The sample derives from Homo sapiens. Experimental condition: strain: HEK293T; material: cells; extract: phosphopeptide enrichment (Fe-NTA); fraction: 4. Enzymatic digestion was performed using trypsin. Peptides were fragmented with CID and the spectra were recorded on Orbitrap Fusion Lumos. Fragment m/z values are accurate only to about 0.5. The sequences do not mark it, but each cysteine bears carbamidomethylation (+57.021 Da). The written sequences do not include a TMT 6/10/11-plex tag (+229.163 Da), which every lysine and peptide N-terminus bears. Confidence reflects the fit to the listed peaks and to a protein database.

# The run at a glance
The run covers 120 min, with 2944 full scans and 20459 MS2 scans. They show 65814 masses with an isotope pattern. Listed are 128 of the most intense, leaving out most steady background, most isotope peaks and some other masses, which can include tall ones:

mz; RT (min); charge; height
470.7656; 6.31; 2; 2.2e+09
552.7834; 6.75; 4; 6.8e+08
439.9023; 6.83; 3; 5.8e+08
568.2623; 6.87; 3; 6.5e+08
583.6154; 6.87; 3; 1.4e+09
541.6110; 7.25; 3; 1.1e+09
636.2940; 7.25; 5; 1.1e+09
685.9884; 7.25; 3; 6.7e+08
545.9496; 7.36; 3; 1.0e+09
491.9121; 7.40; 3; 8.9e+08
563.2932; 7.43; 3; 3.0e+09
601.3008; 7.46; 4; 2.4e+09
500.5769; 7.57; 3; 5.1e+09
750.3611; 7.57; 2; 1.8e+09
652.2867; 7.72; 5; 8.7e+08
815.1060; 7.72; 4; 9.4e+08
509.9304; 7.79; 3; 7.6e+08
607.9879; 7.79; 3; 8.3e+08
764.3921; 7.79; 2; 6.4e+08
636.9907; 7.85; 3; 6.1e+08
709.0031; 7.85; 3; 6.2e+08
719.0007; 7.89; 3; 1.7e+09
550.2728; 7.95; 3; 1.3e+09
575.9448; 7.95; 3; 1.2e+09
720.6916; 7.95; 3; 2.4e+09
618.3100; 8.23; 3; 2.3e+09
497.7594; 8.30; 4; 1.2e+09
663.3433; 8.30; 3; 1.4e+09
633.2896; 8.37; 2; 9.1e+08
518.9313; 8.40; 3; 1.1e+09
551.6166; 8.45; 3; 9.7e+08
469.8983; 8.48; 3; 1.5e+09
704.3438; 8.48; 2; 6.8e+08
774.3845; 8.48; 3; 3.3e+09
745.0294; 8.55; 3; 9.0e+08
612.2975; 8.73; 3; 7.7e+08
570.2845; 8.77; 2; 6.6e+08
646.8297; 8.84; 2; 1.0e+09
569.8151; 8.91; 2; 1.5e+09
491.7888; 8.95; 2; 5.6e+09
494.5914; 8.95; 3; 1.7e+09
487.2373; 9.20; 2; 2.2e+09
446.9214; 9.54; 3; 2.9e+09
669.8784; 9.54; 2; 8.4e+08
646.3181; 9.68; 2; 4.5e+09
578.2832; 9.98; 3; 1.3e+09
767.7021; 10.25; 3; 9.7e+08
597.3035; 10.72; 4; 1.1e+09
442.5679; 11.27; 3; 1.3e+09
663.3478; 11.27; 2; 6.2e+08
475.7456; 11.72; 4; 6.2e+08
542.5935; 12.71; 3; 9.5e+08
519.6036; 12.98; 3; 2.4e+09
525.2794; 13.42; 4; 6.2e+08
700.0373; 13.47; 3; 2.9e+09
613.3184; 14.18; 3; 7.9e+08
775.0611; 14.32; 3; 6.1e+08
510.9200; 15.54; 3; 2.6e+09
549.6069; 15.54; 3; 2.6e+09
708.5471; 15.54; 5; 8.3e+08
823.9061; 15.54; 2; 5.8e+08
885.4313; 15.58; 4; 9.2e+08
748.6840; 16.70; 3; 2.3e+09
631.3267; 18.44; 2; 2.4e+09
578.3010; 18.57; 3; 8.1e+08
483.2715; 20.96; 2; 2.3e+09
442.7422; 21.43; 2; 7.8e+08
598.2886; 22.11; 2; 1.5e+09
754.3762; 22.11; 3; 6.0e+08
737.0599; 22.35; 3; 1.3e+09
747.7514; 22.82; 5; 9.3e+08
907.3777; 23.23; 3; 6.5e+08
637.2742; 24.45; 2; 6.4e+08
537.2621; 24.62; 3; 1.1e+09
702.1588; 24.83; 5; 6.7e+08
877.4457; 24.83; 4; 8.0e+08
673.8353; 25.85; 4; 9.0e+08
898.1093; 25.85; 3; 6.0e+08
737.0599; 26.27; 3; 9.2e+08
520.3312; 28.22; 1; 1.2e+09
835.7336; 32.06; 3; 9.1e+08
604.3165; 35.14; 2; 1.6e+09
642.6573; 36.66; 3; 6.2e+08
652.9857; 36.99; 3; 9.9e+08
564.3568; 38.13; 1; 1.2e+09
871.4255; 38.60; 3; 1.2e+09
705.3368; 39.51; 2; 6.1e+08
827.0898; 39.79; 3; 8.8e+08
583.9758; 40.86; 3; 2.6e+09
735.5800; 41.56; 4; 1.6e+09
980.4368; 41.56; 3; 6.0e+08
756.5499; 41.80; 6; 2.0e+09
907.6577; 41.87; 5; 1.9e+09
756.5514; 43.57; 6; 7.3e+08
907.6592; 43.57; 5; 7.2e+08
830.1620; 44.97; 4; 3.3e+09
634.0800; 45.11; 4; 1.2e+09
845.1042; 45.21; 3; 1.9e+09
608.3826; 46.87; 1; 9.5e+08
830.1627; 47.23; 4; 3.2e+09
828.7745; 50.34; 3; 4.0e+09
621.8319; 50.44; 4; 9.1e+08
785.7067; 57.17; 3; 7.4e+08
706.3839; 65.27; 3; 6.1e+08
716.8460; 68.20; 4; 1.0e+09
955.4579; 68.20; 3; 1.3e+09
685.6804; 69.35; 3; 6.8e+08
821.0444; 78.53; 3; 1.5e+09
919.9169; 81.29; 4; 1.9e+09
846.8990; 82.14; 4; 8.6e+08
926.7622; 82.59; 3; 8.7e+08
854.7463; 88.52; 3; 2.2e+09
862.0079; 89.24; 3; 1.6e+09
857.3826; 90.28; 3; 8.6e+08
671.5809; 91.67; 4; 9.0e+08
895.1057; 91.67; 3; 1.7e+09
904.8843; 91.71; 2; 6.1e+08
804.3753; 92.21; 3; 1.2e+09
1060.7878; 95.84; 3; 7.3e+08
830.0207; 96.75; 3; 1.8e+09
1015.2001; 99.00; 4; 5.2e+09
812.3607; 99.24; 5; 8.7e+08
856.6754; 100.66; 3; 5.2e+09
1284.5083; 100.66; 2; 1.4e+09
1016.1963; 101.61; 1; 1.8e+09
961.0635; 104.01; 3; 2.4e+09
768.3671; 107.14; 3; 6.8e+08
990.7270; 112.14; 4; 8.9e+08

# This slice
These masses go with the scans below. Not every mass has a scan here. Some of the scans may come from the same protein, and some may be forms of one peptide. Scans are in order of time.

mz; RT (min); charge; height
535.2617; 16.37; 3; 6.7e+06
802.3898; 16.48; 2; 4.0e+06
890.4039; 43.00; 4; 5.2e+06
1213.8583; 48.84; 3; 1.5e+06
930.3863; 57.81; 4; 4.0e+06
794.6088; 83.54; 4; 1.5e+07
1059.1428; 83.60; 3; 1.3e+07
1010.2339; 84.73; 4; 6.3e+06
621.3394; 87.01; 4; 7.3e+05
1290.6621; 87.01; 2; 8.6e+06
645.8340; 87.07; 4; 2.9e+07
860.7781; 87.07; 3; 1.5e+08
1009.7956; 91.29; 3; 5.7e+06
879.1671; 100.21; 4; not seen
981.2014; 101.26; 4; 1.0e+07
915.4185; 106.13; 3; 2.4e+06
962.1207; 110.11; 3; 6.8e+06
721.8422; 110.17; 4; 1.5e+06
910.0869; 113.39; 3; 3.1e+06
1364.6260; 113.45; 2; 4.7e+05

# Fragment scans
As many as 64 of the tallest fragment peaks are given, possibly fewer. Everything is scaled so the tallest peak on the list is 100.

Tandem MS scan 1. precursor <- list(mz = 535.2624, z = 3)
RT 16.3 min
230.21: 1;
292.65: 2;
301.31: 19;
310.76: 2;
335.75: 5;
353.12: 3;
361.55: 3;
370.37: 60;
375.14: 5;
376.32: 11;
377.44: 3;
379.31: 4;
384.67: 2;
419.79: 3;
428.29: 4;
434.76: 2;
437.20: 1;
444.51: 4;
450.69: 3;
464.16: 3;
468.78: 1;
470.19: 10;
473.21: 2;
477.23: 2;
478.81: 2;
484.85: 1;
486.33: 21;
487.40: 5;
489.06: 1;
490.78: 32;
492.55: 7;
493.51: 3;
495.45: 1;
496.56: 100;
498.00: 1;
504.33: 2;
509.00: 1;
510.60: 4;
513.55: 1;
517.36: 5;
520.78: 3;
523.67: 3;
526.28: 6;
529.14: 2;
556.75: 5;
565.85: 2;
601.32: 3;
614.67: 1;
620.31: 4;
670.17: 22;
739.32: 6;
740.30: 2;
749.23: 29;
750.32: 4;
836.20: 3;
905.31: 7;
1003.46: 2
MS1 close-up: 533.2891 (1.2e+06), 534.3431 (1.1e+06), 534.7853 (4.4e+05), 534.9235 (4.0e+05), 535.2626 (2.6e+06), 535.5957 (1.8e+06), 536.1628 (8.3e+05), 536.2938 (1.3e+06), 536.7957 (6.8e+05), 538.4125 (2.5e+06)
Call: DFQESS(+79.97)PQK 0.99
Ions assigned:
- y3++, 301.31
- y4-H3PO4++, 335.75
- y1+, 376.32
- y1+ 13C, 377.44
- y5-H3PO4++, 379.31
- y4++, 384.67
- y5++, 428.29
- y2-H2O+, 486.33
- y7++, 556.75
- y3+, 601.32
- b3+, 620.31
- b4+, 749.23
- b4+ 13C, 750.32
- b6-H3PO4+, 905.31
- b6+, 1003.46

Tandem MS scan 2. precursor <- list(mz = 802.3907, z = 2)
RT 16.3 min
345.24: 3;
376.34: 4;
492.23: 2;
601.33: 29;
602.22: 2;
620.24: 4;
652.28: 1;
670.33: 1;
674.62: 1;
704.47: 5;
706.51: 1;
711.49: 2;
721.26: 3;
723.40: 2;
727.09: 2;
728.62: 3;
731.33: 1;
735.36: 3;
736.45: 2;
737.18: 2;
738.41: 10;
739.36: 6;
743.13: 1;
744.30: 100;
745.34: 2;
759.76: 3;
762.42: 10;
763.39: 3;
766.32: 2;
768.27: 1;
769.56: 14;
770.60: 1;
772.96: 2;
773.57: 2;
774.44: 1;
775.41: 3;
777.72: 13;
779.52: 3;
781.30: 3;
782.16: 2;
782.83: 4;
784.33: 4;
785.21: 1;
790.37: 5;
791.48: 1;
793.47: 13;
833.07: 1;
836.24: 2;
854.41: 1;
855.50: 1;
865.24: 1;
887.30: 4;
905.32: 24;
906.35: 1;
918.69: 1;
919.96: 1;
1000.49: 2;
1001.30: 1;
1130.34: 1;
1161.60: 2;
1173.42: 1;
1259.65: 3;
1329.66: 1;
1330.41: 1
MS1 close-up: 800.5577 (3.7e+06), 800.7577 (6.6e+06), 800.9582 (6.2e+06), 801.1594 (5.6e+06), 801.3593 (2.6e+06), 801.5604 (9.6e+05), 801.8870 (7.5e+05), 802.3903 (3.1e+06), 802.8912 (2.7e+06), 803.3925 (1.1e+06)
Same neutral mass as scan 1, in a different charge state and at about the same time. Recurring here: that scan's b3+, y1+ and y3+.
Call: DFQESS(+79.97)PQK 0.98
Ions assigned:
- b1+, 345.24
- y1+, 376.34
- b2+, 492.23
- y3+, 601.33
- y3+ 13C, 602.22
- b3+, 620.24
- p-H2O++, 793.47
- b6-H3PO4+, 905.32
- b6-H3PO4+ 13C, 906.35
- y8-H3PO4+, 1161.60
- y8+, 1259.65

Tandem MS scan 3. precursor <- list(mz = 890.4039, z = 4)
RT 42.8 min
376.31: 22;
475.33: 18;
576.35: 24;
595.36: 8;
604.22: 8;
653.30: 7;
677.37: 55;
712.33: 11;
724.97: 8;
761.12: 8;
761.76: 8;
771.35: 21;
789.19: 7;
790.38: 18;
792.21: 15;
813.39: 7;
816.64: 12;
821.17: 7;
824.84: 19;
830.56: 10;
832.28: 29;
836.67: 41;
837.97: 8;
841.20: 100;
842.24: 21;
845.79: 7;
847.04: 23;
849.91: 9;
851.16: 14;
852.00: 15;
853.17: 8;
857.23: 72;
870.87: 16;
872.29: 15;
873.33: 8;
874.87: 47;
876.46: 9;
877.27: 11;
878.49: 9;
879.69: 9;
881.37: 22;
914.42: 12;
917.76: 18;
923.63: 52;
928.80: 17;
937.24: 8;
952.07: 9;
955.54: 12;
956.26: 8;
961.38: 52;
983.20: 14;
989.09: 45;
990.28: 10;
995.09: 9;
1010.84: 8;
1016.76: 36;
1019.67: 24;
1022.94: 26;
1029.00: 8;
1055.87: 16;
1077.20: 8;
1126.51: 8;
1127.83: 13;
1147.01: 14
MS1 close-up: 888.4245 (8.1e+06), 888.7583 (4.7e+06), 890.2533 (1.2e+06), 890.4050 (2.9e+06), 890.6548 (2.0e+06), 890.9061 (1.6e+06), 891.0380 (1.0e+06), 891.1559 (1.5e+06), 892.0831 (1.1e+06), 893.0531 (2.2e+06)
Call: S(+79.97)PQNDDHSDTDSEENRDNQQFLTTVK 0.70; SPQNDDHS(+79.97)DTDSEENRDNQQFLTTVK 0.25
Ions assigned (best match):
- y1+, 376.31
- y2+, 475.33
- y3+, 576.35
- b3-H2O+ or b9-H3PO4++, 604.22
- b9++, 653.30
- y4+, 677.37
- b11++, 761.76
- y12++, 847.04
- b20+++, 874.87
- b21+++, 923.63
- b22+++, 961.38
- y15++, 1019.67
- b17++, 1126.51
- y17++, 1127.83

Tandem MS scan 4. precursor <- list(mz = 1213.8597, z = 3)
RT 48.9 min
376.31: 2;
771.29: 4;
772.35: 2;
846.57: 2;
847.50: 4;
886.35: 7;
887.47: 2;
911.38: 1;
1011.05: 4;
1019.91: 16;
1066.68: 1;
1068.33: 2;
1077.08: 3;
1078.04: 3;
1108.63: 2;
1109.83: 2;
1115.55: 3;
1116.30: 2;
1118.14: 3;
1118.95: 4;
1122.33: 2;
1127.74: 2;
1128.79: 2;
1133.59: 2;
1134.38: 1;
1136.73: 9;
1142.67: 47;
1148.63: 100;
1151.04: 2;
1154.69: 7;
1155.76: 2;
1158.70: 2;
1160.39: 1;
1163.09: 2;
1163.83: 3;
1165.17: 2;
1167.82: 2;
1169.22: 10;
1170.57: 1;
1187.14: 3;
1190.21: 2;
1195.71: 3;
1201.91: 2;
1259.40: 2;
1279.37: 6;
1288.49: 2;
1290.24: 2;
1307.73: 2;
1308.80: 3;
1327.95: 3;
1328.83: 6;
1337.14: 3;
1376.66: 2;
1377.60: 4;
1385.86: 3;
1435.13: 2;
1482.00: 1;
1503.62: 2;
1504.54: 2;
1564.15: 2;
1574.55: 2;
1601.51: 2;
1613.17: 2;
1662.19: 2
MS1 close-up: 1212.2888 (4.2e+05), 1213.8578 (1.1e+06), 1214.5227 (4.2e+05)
Call: SPQNDDHS(+79.97)DT(+79.97)DSEEN(+0.98)RDNQQFLTTVK 0.30; SPQNDDHS(+79.97)DT(+79.97)DSEENRDNQQFLTTVK at M+1 0.30; SPQNDDHS(+79.97)DT(+79.97)DSEENRDNQQ(+0.98)FLTTVK 0.15; SPQNDDHS(+79.97)DT(+79.97)DSEENRDN(+0.98)QQFLTTVK 0.10
Ions assigned (best match):
- b5+, 771.29
- b5+ 13C, 772.35
- y12++, 847.50
- b6+, 886.35
- b6+ 13C, 887.47
- y15-H2O++, 1011.05
- y15++, 1019.91
- b17-H3PO4++, 1118.14
- y17-H3PO4++, 1118.95
- y9+, 1307.73
- y20-H3PO4++, 1328.83
- y20++, 1377.60
- y21++, 1435.13
- b11-H3PO4+, 1503.62
- b11-H3PO4+ 13C, 1504.54
- y25-H3PO4++, 1613.17
- y25++, 1662.19

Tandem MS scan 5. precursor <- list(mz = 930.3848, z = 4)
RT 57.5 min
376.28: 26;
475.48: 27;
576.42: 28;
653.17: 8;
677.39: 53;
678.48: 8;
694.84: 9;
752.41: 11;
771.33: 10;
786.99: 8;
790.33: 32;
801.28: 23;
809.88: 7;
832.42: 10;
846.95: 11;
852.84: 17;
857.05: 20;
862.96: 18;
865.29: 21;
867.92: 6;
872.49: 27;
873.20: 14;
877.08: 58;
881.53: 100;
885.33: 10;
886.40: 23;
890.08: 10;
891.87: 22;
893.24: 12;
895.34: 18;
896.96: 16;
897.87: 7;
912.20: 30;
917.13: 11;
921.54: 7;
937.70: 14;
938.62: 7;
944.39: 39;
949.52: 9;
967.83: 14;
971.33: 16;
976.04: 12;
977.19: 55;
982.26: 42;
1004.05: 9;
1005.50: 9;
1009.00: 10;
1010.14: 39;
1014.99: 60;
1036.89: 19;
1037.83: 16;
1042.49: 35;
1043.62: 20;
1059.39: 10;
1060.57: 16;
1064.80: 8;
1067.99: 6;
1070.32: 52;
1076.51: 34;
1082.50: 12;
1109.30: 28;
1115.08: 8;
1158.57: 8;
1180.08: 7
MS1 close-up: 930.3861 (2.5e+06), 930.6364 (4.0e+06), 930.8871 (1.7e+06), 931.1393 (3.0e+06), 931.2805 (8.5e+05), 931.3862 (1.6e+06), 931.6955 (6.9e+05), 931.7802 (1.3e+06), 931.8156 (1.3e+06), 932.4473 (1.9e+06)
Call: SPQNDDHS(+79.97)DT(+79.97)DS(+79.97)EENRDNQQFLTTVK 0.75; S(+79.97)PQNDDHS(+79.97)DTDS(+79.97)EENRDNQQFLTTVK 0.10; S(+79.97)PQNDDHSDT(+79.97)DS(+79.97)EENRDNQQFLTTVK 0.10
Ions assigned (best match):
- y1+, 376.28
- y2+, 475.48
- y3+, 576.42
- b9++, 653.17
- y4+, 677.39
- y4+ 13C, 678.48
- b10-H3PO4++, 694.84
- b11-H3PO4++, 752.41
- b5+, 771.33
- y5+ or y11++, 790.33
- b11++, 801.28
- y12++, 846.95
- b6+, 886.40
- y6+, 937.70
- y6+ 13C, 938.62
- b13++, 949.52
- y14++, 976.04
- b21+++, 977.19
- b22-H3PO4+++, 982.26
- b22+++, 1014.99
- y16-H3PO4++, 1067.99
- b25+++, 1115.08
- y17-H3PO4++, 1158.57

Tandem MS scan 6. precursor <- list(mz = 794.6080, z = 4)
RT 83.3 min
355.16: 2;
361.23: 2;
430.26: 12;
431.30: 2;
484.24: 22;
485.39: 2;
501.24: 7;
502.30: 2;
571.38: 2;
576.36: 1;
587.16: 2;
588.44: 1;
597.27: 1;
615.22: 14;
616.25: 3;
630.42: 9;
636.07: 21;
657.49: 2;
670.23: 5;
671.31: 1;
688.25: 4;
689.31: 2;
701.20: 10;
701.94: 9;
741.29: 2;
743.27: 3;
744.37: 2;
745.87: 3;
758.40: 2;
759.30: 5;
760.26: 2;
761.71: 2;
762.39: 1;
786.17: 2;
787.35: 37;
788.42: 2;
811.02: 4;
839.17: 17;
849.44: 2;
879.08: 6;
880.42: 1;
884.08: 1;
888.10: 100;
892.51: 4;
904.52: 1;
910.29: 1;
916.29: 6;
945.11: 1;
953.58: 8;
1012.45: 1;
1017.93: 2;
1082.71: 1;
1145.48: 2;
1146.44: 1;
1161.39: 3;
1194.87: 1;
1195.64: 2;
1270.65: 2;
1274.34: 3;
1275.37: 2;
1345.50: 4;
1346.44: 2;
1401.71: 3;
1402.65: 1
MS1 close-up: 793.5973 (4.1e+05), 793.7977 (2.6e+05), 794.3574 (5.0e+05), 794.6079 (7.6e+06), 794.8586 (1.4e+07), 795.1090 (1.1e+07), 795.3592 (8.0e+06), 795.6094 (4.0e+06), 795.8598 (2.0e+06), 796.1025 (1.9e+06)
Call: MPETVPQEEMPGPPLNSES(+79.97)GEEAPTGR 0.50; MPETVPQEEMPGPPLNS(+79.97)ESGEEAPTGR 0.50
Ions assigned (best match):
- b1+, 361.23
- y4+, 430.26
- y4+ 13C, 431.30
- y5-NH3+, 484.24
- y5-NH3+ 13C, 485.39
- y5+, 501.24
- y5+ 13C, 502.30
- y6+, 630.42
- b9++, 636.07
- b4-H2O+, 670.23
- b4-H2O+ 13C, 671.31
- b4+, 688.25
- b4+ 13C, 689.31
- b10++, 701.20
- y7+, 759.30
- y7+ 13C, 760.26
- b5+, 787.35
- b5+ 13C, 788.42
- y15++, 811.02
- y16++ or y17-H3PO4++, 839.17
- y17-H2O++, 879.08
- y17++, 888.10
- y18++, 953.58
- y23-H3PO4++, 1195.64
- b10+, 1401.71
- b10+ 13C, 1402.65

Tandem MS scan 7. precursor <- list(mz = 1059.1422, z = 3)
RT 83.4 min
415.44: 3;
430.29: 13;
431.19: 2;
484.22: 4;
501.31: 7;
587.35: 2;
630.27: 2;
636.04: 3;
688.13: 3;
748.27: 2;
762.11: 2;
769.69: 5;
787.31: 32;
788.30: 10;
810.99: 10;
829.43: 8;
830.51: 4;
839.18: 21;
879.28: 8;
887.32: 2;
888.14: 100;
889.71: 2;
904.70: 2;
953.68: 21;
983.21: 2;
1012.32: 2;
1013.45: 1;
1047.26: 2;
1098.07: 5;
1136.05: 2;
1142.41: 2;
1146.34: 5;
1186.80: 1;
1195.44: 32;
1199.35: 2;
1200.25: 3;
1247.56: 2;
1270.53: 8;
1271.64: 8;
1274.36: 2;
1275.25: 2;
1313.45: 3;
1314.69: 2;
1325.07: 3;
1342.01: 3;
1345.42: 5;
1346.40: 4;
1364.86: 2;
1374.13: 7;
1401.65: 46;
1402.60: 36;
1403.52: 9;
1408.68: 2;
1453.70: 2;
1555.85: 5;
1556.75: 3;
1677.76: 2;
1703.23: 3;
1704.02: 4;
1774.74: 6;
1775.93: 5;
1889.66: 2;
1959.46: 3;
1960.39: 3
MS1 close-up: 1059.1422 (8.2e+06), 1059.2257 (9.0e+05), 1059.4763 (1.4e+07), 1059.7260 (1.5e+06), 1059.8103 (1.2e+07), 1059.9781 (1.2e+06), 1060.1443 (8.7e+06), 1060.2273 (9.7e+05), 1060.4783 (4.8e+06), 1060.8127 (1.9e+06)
Call: MPETVPQEEMPGPPLNSES(+79.97)GEEAPTGR 0.85; MPETVPQEEMPGPPLNS(+79.97)ESGEEAPTGR 0.10
Ions assigned (best match):
- y4+ or a2+, 430.29
- y5-NH3+, 484.22
- y5+, 501.31
- b3+, 587.35
- y6+, 630.27
- b5+, 787.31
- b5+ 13C, 788.30
- y15++, 810.99
- y17-H3PO4++ or y16++, 839.18
- y17++, 888.14
- y18-H3PO4++, 904.70
- y18++, 953.68
- y9+, 983.21
- y22++, 1195.44
- y11+, 1199.35
- b20-H2O++, 1200.25
- b9+, 1270.53
- b9+ 13C, 1271.64
- y12+, 1313.45
- b10+, 1401.65
- b10+ 13C, 1402.60
- b12+, 1555.85
- b12+ 13C, 1556.75
- y16+, 1677.76
- y17+, 1774.74
- y17+ 13C, 1775.93

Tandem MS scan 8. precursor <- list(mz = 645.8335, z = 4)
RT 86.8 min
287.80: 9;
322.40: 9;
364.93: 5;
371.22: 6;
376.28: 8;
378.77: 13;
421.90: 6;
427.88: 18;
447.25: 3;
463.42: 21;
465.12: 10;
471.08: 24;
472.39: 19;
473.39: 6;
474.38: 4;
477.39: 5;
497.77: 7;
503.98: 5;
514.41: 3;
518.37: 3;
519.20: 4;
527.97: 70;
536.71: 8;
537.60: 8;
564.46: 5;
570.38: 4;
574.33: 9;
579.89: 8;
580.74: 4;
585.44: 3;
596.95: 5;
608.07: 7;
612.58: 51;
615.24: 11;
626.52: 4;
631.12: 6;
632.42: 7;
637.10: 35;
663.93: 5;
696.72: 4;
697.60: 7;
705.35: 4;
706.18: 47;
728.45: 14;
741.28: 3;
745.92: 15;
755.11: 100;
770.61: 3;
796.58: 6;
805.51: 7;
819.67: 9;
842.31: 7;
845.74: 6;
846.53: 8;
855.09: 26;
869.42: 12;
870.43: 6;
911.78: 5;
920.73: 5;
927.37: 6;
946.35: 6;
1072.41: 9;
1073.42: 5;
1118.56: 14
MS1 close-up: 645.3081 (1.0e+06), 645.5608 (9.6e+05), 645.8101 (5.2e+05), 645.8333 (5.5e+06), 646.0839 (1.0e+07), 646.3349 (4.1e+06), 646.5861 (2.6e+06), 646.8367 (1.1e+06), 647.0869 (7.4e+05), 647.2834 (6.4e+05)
Call: QEQINTEPLEDTVLS(+79.97)PTK 0.99
Ions assigned:
- y3++, 287.80
- y4-H3PO4++, 322.40
- y1+, 376.28
- y5-H3PO4++, 378.77
- y5++, 427.88
- b6++, 472.39
- y7++, 527.97
- b7++ or y8-H3PO4++, 536.71
- y3+, 574.33
- b3+, 615.24
- b4+, 728.45
- y4+, 741.28
- y11-H2O++, 745.92
- y11++, 755.11
- y12-H3PO4++, 770.61
- y12++, 819.67
- b5+, 842.31
- b13-H2O++, 855.09
- b7+, 1072.41
- b7+ 13C, 1073.42

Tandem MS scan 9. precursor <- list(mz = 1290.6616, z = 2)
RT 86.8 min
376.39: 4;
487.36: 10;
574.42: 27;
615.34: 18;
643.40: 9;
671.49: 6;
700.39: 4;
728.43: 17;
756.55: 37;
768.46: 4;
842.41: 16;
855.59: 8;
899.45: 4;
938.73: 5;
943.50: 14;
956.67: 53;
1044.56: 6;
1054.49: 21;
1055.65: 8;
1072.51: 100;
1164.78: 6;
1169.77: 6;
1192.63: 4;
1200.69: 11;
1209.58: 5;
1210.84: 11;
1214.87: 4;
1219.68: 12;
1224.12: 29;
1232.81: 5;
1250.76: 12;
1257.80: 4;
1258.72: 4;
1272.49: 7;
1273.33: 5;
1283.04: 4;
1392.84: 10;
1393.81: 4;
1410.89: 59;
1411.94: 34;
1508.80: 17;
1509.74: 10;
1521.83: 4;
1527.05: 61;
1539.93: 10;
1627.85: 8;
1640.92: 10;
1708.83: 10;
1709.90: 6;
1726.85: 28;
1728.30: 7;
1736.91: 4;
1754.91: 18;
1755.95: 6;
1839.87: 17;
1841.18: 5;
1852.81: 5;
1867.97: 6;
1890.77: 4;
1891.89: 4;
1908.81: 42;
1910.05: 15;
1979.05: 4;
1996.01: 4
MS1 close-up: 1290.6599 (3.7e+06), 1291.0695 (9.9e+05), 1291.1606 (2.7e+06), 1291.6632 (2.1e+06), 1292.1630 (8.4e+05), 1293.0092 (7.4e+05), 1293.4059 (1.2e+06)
Same neutral mass as scan 8, in a different charge state and at about the same time. The peaks in common include scan 8's b3+, b4+, b5+, b7+, y1+ and y3+.
Call: QEQINTEPLEDTVLS(+79.97)PTK 0.98
Ions assigned:
- y1+, 376.39
- b2+, 487.36
- y3+, 574.42
- b3+, 615.34
- y4-H3PO4+, 643.40
- a4+, 700.39
- b4+, 728.43
- y5-H3PO4+, 756.55
- b5+, 842.41
- y6-H3PO4+, 855.59
- b6+, 943.50
- y7-H3PO4+, 956.67
- a7+, 1044.56
- y7+ or b7-H2O+, 1054.49
- b7+, 1072.51
- y9-H3PO4+, 1200.69
- y11-H3PO4+, 1410.89
- y11+, 1508.80
- b11+, 1527.05
- y12-H3PO4+, 1539.93
- b12+, 1627.85
- y13-H3PO4+, 1640.92
- b13-H2O+, 1708.83
- b13+, 1726.85
- y14-H3PO4+, 1754.91
- y14-H3PO4+ 13C, 1755.95
- b14+, 1839.87
- y14+, 1852.81
- y15-H3PO4+, 1867.97
- b15-H3PO4+, 1908.81
- a15+, 1979.05
- y16-H3PO4+, 1996.01

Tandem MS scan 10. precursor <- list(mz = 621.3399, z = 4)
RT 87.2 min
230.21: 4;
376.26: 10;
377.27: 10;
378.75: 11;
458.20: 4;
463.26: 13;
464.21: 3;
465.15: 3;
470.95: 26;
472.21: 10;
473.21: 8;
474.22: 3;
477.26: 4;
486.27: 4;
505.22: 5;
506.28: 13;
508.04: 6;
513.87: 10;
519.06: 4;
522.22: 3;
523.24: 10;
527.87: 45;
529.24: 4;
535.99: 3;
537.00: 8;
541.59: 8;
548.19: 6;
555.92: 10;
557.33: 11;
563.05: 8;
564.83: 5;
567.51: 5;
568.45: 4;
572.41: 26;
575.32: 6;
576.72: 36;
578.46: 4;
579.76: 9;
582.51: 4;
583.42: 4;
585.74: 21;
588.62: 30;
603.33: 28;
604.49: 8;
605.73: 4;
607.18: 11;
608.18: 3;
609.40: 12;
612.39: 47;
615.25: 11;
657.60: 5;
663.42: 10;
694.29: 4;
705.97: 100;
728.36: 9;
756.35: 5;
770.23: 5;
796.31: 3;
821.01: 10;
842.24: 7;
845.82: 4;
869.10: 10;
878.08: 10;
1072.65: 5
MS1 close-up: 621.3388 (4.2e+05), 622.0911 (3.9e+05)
Call: unidentified

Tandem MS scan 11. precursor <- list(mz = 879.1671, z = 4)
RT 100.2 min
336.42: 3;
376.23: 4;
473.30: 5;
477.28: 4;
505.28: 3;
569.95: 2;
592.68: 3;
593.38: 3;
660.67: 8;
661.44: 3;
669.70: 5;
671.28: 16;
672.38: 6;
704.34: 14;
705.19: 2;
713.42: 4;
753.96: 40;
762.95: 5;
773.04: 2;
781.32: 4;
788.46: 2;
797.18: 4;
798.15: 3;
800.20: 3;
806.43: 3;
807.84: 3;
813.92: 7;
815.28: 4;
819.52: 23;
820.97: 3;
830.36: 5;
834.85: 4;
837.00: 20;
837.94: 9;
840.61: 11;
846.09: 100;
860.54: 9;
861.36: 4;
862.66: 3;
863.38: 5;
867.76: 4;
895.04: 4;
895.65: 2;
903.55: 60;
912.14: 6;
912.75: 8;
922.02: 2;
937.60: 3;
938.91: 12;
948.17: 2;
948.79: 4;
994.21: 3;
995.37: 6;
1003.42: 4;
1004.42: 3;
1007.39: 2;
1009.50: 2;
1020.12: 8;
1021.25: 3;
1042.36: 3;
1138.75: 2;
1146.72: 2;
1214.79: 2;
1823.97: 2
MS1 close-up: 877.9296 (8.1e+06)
Call: SLS(+79.97)PEDAESLSVLSVPSPDT(+79.97)ANQEPTPK 0.70; SLS(+79.97)PEDAESLSVLSVPS(+79.97)PDTANQEPTPK 0.10; S(+79.97)LSPEDAESLSVLSVPSPDT(+79.97)ANQEPTPK 0.10
Ions assigned (best match):
- y4++, 336.42
- y1+, 376.23
- y2+, 473.30
- y4+, 671.28
- y4+ 13C, 672.38
- y11++, 753.96
- b14-H3PO4++, 813.92
- b13++, 819.52
- y13-H2O++, 837.00
- b6-H3PO4+, 840.61
- y13++, 846.09
- y14++, 895.65
- b15-H2O++, 903.55
- b16-H3PO4++, 912.14
- y15++, 938.91
- b7+, 1009.50
- y7+, 1042.36
- b15+, 1823.97

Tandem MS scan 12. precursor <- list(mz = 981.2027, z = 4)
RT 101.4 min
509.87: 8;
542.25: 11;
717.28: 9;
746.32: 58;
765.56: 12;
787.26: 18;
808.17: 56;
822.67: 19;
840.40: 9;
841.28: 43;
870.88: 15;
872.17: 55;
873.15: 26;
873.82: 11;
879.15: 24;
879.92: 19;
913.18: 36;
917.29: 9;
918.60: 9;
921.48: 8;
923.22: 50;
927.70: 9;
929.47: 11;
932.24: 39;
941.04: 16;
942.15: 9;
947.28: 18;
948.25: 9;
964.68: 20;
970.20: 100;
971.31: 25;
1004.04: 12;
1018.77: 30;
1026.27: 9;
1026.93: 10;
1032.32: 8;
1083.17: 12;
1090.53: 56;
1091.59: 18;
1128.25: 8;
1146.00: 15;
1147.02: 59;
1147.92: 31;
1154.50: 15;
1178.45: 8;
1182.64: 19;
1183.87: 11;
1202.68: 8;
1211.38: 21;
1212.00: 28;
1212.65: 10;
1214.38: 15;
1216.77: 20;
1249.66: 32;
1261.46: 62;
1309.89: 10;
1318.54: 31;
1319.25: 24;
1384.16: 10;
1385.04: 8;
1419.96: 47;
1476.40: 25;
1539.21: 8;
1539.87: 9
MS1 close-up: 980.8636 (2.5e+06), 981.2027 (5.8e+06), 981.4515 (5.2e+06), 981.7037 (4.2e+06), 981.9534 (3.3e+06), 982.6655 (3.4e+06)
Call: EMQVTEAPVTQEAVN(+0.98)GHGALEVDMALGS(+79.97)PEMDVR at M+1 0.80; EMQVTEAPVTQ(+0.98)EAVNGHGALEVDMALGS(+79.97)PEMDVR at M+1 0.05
Ions assigned (best match):
- b7++, 509.87
- y9++, 542.25
- b4+, 717.28
- y6+, 746.32
- y8-H3PO4+ or b14++, 872.17
- y7+, 913.18
- b6-H2O+ or b15++, 929.47
- b6+, 947.28
- b6+ 13C, 948.25
- y8+, 970.20
- y8+ 13C, 971.31
- y18++, 1004.04
- b17++, 1026.93
- y19++, 1032.32
- y9+, 1083.17
- b20++, 1147.02
- y10+, 1154.50
- b21-H2O++, 1202.68
- b21++, 1212.00
- b9+, 1214.38
- b22++, 1261.46
- b23++, 1318.54
- b24++, 1384.16
- b25++, 1419.96
- b26++, 1476.40
- b28-H3PO4++, 1539.21

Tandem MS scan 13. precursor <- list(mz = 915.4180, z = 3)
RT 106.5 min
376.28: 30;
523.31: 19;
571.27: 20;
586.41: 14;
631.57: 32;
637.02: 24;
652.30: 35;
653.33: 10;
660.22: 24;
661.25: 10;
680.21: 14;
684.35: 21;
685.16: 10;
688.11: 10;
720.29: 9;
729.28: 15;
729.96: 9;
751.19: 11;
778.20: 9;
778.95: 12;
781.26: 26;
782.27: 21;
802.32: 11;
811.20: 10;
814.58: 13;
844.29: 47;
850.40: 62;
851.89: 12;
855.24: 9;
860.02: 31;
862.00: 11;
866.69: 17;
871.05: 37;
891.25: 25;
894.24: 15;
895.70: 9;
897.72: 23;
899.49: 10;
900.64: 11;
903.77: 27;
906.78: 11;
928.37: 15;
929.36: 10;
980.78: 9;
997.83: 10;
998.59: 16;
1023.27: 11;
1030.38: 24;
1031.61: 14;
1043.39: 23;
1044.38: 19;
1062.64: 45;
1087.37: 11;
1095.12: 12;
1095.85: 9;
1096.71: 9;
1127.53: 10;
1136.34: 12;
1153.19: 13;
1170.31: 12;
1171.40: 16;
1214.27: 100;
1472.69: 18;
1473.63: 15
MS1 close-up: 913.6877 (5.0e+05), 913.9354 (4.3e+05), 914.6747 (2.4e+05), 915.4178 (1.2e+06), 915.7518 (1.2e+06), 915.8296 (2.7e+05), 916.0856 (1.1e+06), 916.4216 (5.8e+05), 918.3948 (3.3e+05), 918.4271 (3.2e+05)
Call: ELVLS(+79.97)S(+79.97)PEDLTQDFEEM(+15.99)K 0.98
Ions assigned:
- y1+, 376.28
- y2+, 523.31
- b3+, 571.27
- y7++, 586.41
- b9-H3PO4++, 631.57
- y3+, 652.30
- y3+ 13C, 653.33
- b9++, 680.21
- b4+, 684.35
- b4+ 13C, 685.16
- y10++, 751.19
- y4+, 781.26
- b12-H3PO4++, 802.32
- b13-H3PO4++, 860.02
- y5+, 928.37
- y5+ 13C, 929.36
- b15-H3PO4++, 997.83
- y6+, 1043.39
- y6+ 13C, 1044.38
- b16-H3PO4++, 1062.64
- y15++ or a7+, 1087.37
- y7+, 1171.40
- b10+, 1472.69
- b10+ 13C, 1473.63

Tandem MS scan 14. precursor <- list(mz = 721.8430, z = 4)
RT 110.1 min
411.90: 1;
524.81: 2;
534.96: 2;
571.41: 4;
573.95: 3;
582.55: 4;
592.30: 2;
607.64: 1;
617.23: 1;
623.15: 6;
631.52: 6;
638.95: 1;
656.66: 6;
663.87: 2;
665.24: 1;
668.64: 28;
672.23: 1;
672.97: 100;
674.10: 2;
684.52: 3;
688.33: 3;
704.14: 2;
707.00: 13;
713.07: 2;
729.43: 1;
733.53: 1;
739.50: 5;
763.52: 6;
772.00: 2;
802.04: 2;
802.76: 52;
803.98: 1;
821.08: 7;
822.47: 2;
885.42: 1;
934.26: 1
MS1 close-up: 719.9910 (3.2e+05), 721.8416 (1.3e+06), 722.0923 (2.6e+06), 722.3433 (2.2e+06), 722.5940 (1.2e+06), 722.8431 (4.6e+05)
Compared with scan 13, the neutral mass is about 140.11 Da heavier. Shared peaks include scan 13's b3+ and b4+. Shifted by that mass, divided by the ion's charge: that scan's y10++ to 821.08 (y11++ here).
Call: ELVLS(+79.97)S(+79.97)PEDLTQDFEEMKR 0.99
Ions assigned:
- y6++, 534.96
- b3+, 571.41
- b9-H3PO4++, 631.52
- y14-H2O+++, 672.97
- b4+, 684.52
- y9++, 707.00
- y10++, 763.52
- b12-H3PO4++, 802.76
- y11++, 821.08

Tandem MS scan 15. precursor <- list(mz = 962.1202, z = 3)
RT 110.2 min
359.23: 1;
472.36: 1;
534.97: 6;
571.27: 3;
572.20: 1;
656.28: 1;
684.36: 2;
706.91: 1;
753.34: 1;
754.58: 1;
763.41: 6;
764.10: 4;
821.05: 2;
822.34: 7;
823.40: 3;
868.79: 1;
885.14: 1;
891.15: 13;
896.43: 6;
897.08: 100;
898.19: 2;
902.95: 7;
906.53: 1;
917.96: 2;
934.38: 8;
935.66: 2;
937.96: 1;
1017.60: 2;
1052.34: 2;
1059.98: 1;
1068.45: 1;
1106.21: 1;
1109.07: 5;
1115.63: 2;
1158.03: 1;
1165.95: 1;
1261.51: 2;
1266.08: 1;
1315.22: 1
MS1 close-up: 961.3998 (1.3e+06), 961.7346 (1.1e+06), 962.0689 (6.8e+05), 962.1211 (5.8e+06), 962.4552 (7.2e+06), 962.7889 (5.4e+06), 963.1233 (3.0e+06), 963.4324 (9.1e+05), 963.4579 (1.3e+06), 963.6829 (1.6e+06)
Same neutral mass as scan 14, in a different charge state and at about the same time. Recurring here: that scan's b3+, y6++, y10++ and y11++.
Call: ELVLS(+79.97)S(+79.97)PEDLTQDFEEMKR 0.99
Ions assigned:
- y6++, 534.97
- b3+, 571.27
- b3+ 13C, 572.20
- y10++, 763.41
- y11++, 821.05
- y13++, 934.38

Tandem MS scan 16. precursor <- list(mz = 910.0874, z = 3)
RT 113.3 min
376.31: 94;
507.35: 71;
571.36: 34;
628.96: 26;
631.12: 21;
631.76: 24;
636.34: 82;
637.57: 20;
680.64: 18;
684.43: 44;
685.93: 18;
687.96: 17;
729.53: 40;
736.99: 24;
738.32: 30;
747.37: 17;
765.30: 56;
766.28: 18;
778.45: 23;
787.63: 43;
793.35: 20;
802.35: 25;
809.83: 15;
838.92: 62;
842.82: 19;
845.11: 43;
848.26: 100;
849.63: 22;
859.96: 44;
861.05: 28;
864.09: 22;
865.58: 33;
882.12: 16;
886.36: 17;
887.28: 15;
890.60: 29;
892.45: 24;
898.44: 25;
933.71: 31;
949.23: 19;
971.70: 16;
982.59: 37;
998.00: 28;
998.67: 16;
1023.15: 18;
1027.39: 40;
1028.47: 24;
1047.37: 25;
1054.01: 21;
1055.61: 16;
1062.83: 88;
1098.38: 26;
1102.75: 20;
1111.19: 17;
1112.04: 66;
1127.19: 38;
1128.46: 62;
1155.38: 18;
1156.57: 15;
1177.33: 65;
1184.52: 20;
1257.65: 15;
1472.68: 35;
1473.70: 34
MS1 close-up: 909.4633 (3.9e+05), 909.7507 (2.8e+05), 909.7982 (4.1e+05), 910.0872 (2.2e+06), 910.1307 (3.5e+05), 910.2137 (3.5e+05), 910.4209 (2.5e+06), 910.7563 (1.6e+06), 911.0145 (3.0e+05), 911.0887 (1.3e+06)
Against scan 13, the neutral mass is about 15.99 Da lighter. The peaks in common include scan 13's b3+, b4+, b10+ and y1+. Shifted by that mass: that scan's y2+ to 507.35, y3+ to 636.34, y4+ to 765.30, y6+ to 1027.39.
Call: ELVLS(+79.97)S(+79.97)PEDLTQDFEEMK 0.98
Ions assigned:
- y1+, 376.31
- y2+, 507.35
- b3+, 571.36
- y8++, 628.96
- b9-H3PO4++, 631.76
- y3+, 636.34
- b4+, 684.43
- b10-H3PO4++, 687.96
- b10++, 736.99
- b11-H3PO4++, 738.32
- y4-H2O+, 747.37
- y4+, 765.30
- y4+ 13C, 766.28
- b11-H2O++, 778.45
- b11++, 787.63
- b12-H3PO4++, 802.35
- b13-H3PO4++, 859.96
- y13-H3PO4++, 890.60
- b14-H3PO4++, 933.71
- b14++, 982.59
- b15-H3PO4++, 998.00
- y14++, 1023.15
- y6+, 1027.39
- y6+ 13C, 1028.47
- b15++, 1047.37
- b17++, 1177.33
- b10+, 1472.68
- b10+ 13C, 1473.70

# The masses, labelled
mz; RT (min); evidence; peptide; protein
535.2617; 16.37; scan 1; DFQESS(+79.97)PQK; MAP1A
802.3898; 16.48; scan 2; DFQESS(+79.97)PQK; MAP1A
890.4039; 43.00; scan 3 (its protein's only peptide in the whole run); S(+79.97)PQNDDHSDTDSEENRDNQQFLTTVK (site uncertain); PARG (rests on one peptide)
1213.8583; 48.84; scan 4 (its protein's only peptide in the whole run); SPQNDDHS(+79.97)DT(+79.97)DSEEN(+0.98)RDNQQFLTTVK (only a guess); PARG, if the peptide is right (rests on one peptide)
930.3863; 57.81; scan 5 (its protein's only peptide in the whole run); SPQNDDHS(+79.97)DT(+79.97)DS(+79.97)EENRDNQQFLTTVK (site uncertain); PARG (rests on one peptide)
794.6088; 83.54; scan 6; MPETVPQEEMPGPPLNSES(+79.97)GEEAPTGR (site uncertain); POLR1G
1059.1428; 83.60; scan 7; MPETVPQEEMPGPPLNSES(+79.97)GEEAPTGR (site uncertain); POLR1G
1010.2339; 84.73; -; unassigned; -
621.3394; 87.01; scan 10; unassigned; -
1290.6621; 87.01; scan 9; QEQINTEPLEDTVLS(+79.97)PTK; POLR1G
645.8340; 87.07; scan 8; QEQINTEPLEDTVLS(+79.97)PTK; POLR1G
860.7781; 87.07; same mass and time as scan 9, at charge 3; QEQINTEPLEDTVLS(+79.97)PTK; POLR1G
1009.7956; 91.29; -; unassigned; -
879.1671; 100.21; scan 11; SLS(+79.97)PEDAESLSVLSVPSPDT(+79.97)ANQEPTPK (site uncertain); MAP1A
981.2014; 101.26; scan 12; EMQVTEAPVTQEAVN(+0.98)GHGALEVDMALGS(+79.97)PEMDVR at M+1 (uncertain); POLR1G
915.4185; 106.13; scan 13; ELVLS(+79.97)S(+79.97)PEDLTQDFEEM(+15.99)K; MAP1A
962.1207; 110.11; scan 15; ELVLS(+79.97)S(+79.97)PEDLTQDFEEMKR; MAP1A
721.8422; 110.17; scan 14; ELVLS(+79.97)S(+79.97)PEDLTQDFEEMKR; MAP1A
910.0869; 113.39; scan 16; ELVLS(+79.97)S(+79.97)PEDLTQDFEEMK; MAP1A
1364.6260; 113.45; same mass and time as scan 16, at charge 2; ELVLS(+79.97)S(+79.97)PEDLTQDFEEMK; MAP1A

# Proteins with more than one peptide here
- Scans 1, 2, 11, 13, 14, 15 and 16: 4 peptides of Microtubule-associated protein 1A (MAP1A, P78559). These scans cover residues 522-540, 1144-1171 and 1757-1765 of its 2803 residues.
- Scans 6, 7, 8, 9 and 12: 3 peptides of DNA-directed RNA polymerase I subunit RPA34 (POLR1G, O15446). These scans cover residues 178-211, 271-288 and 472-498 of its 510 residues.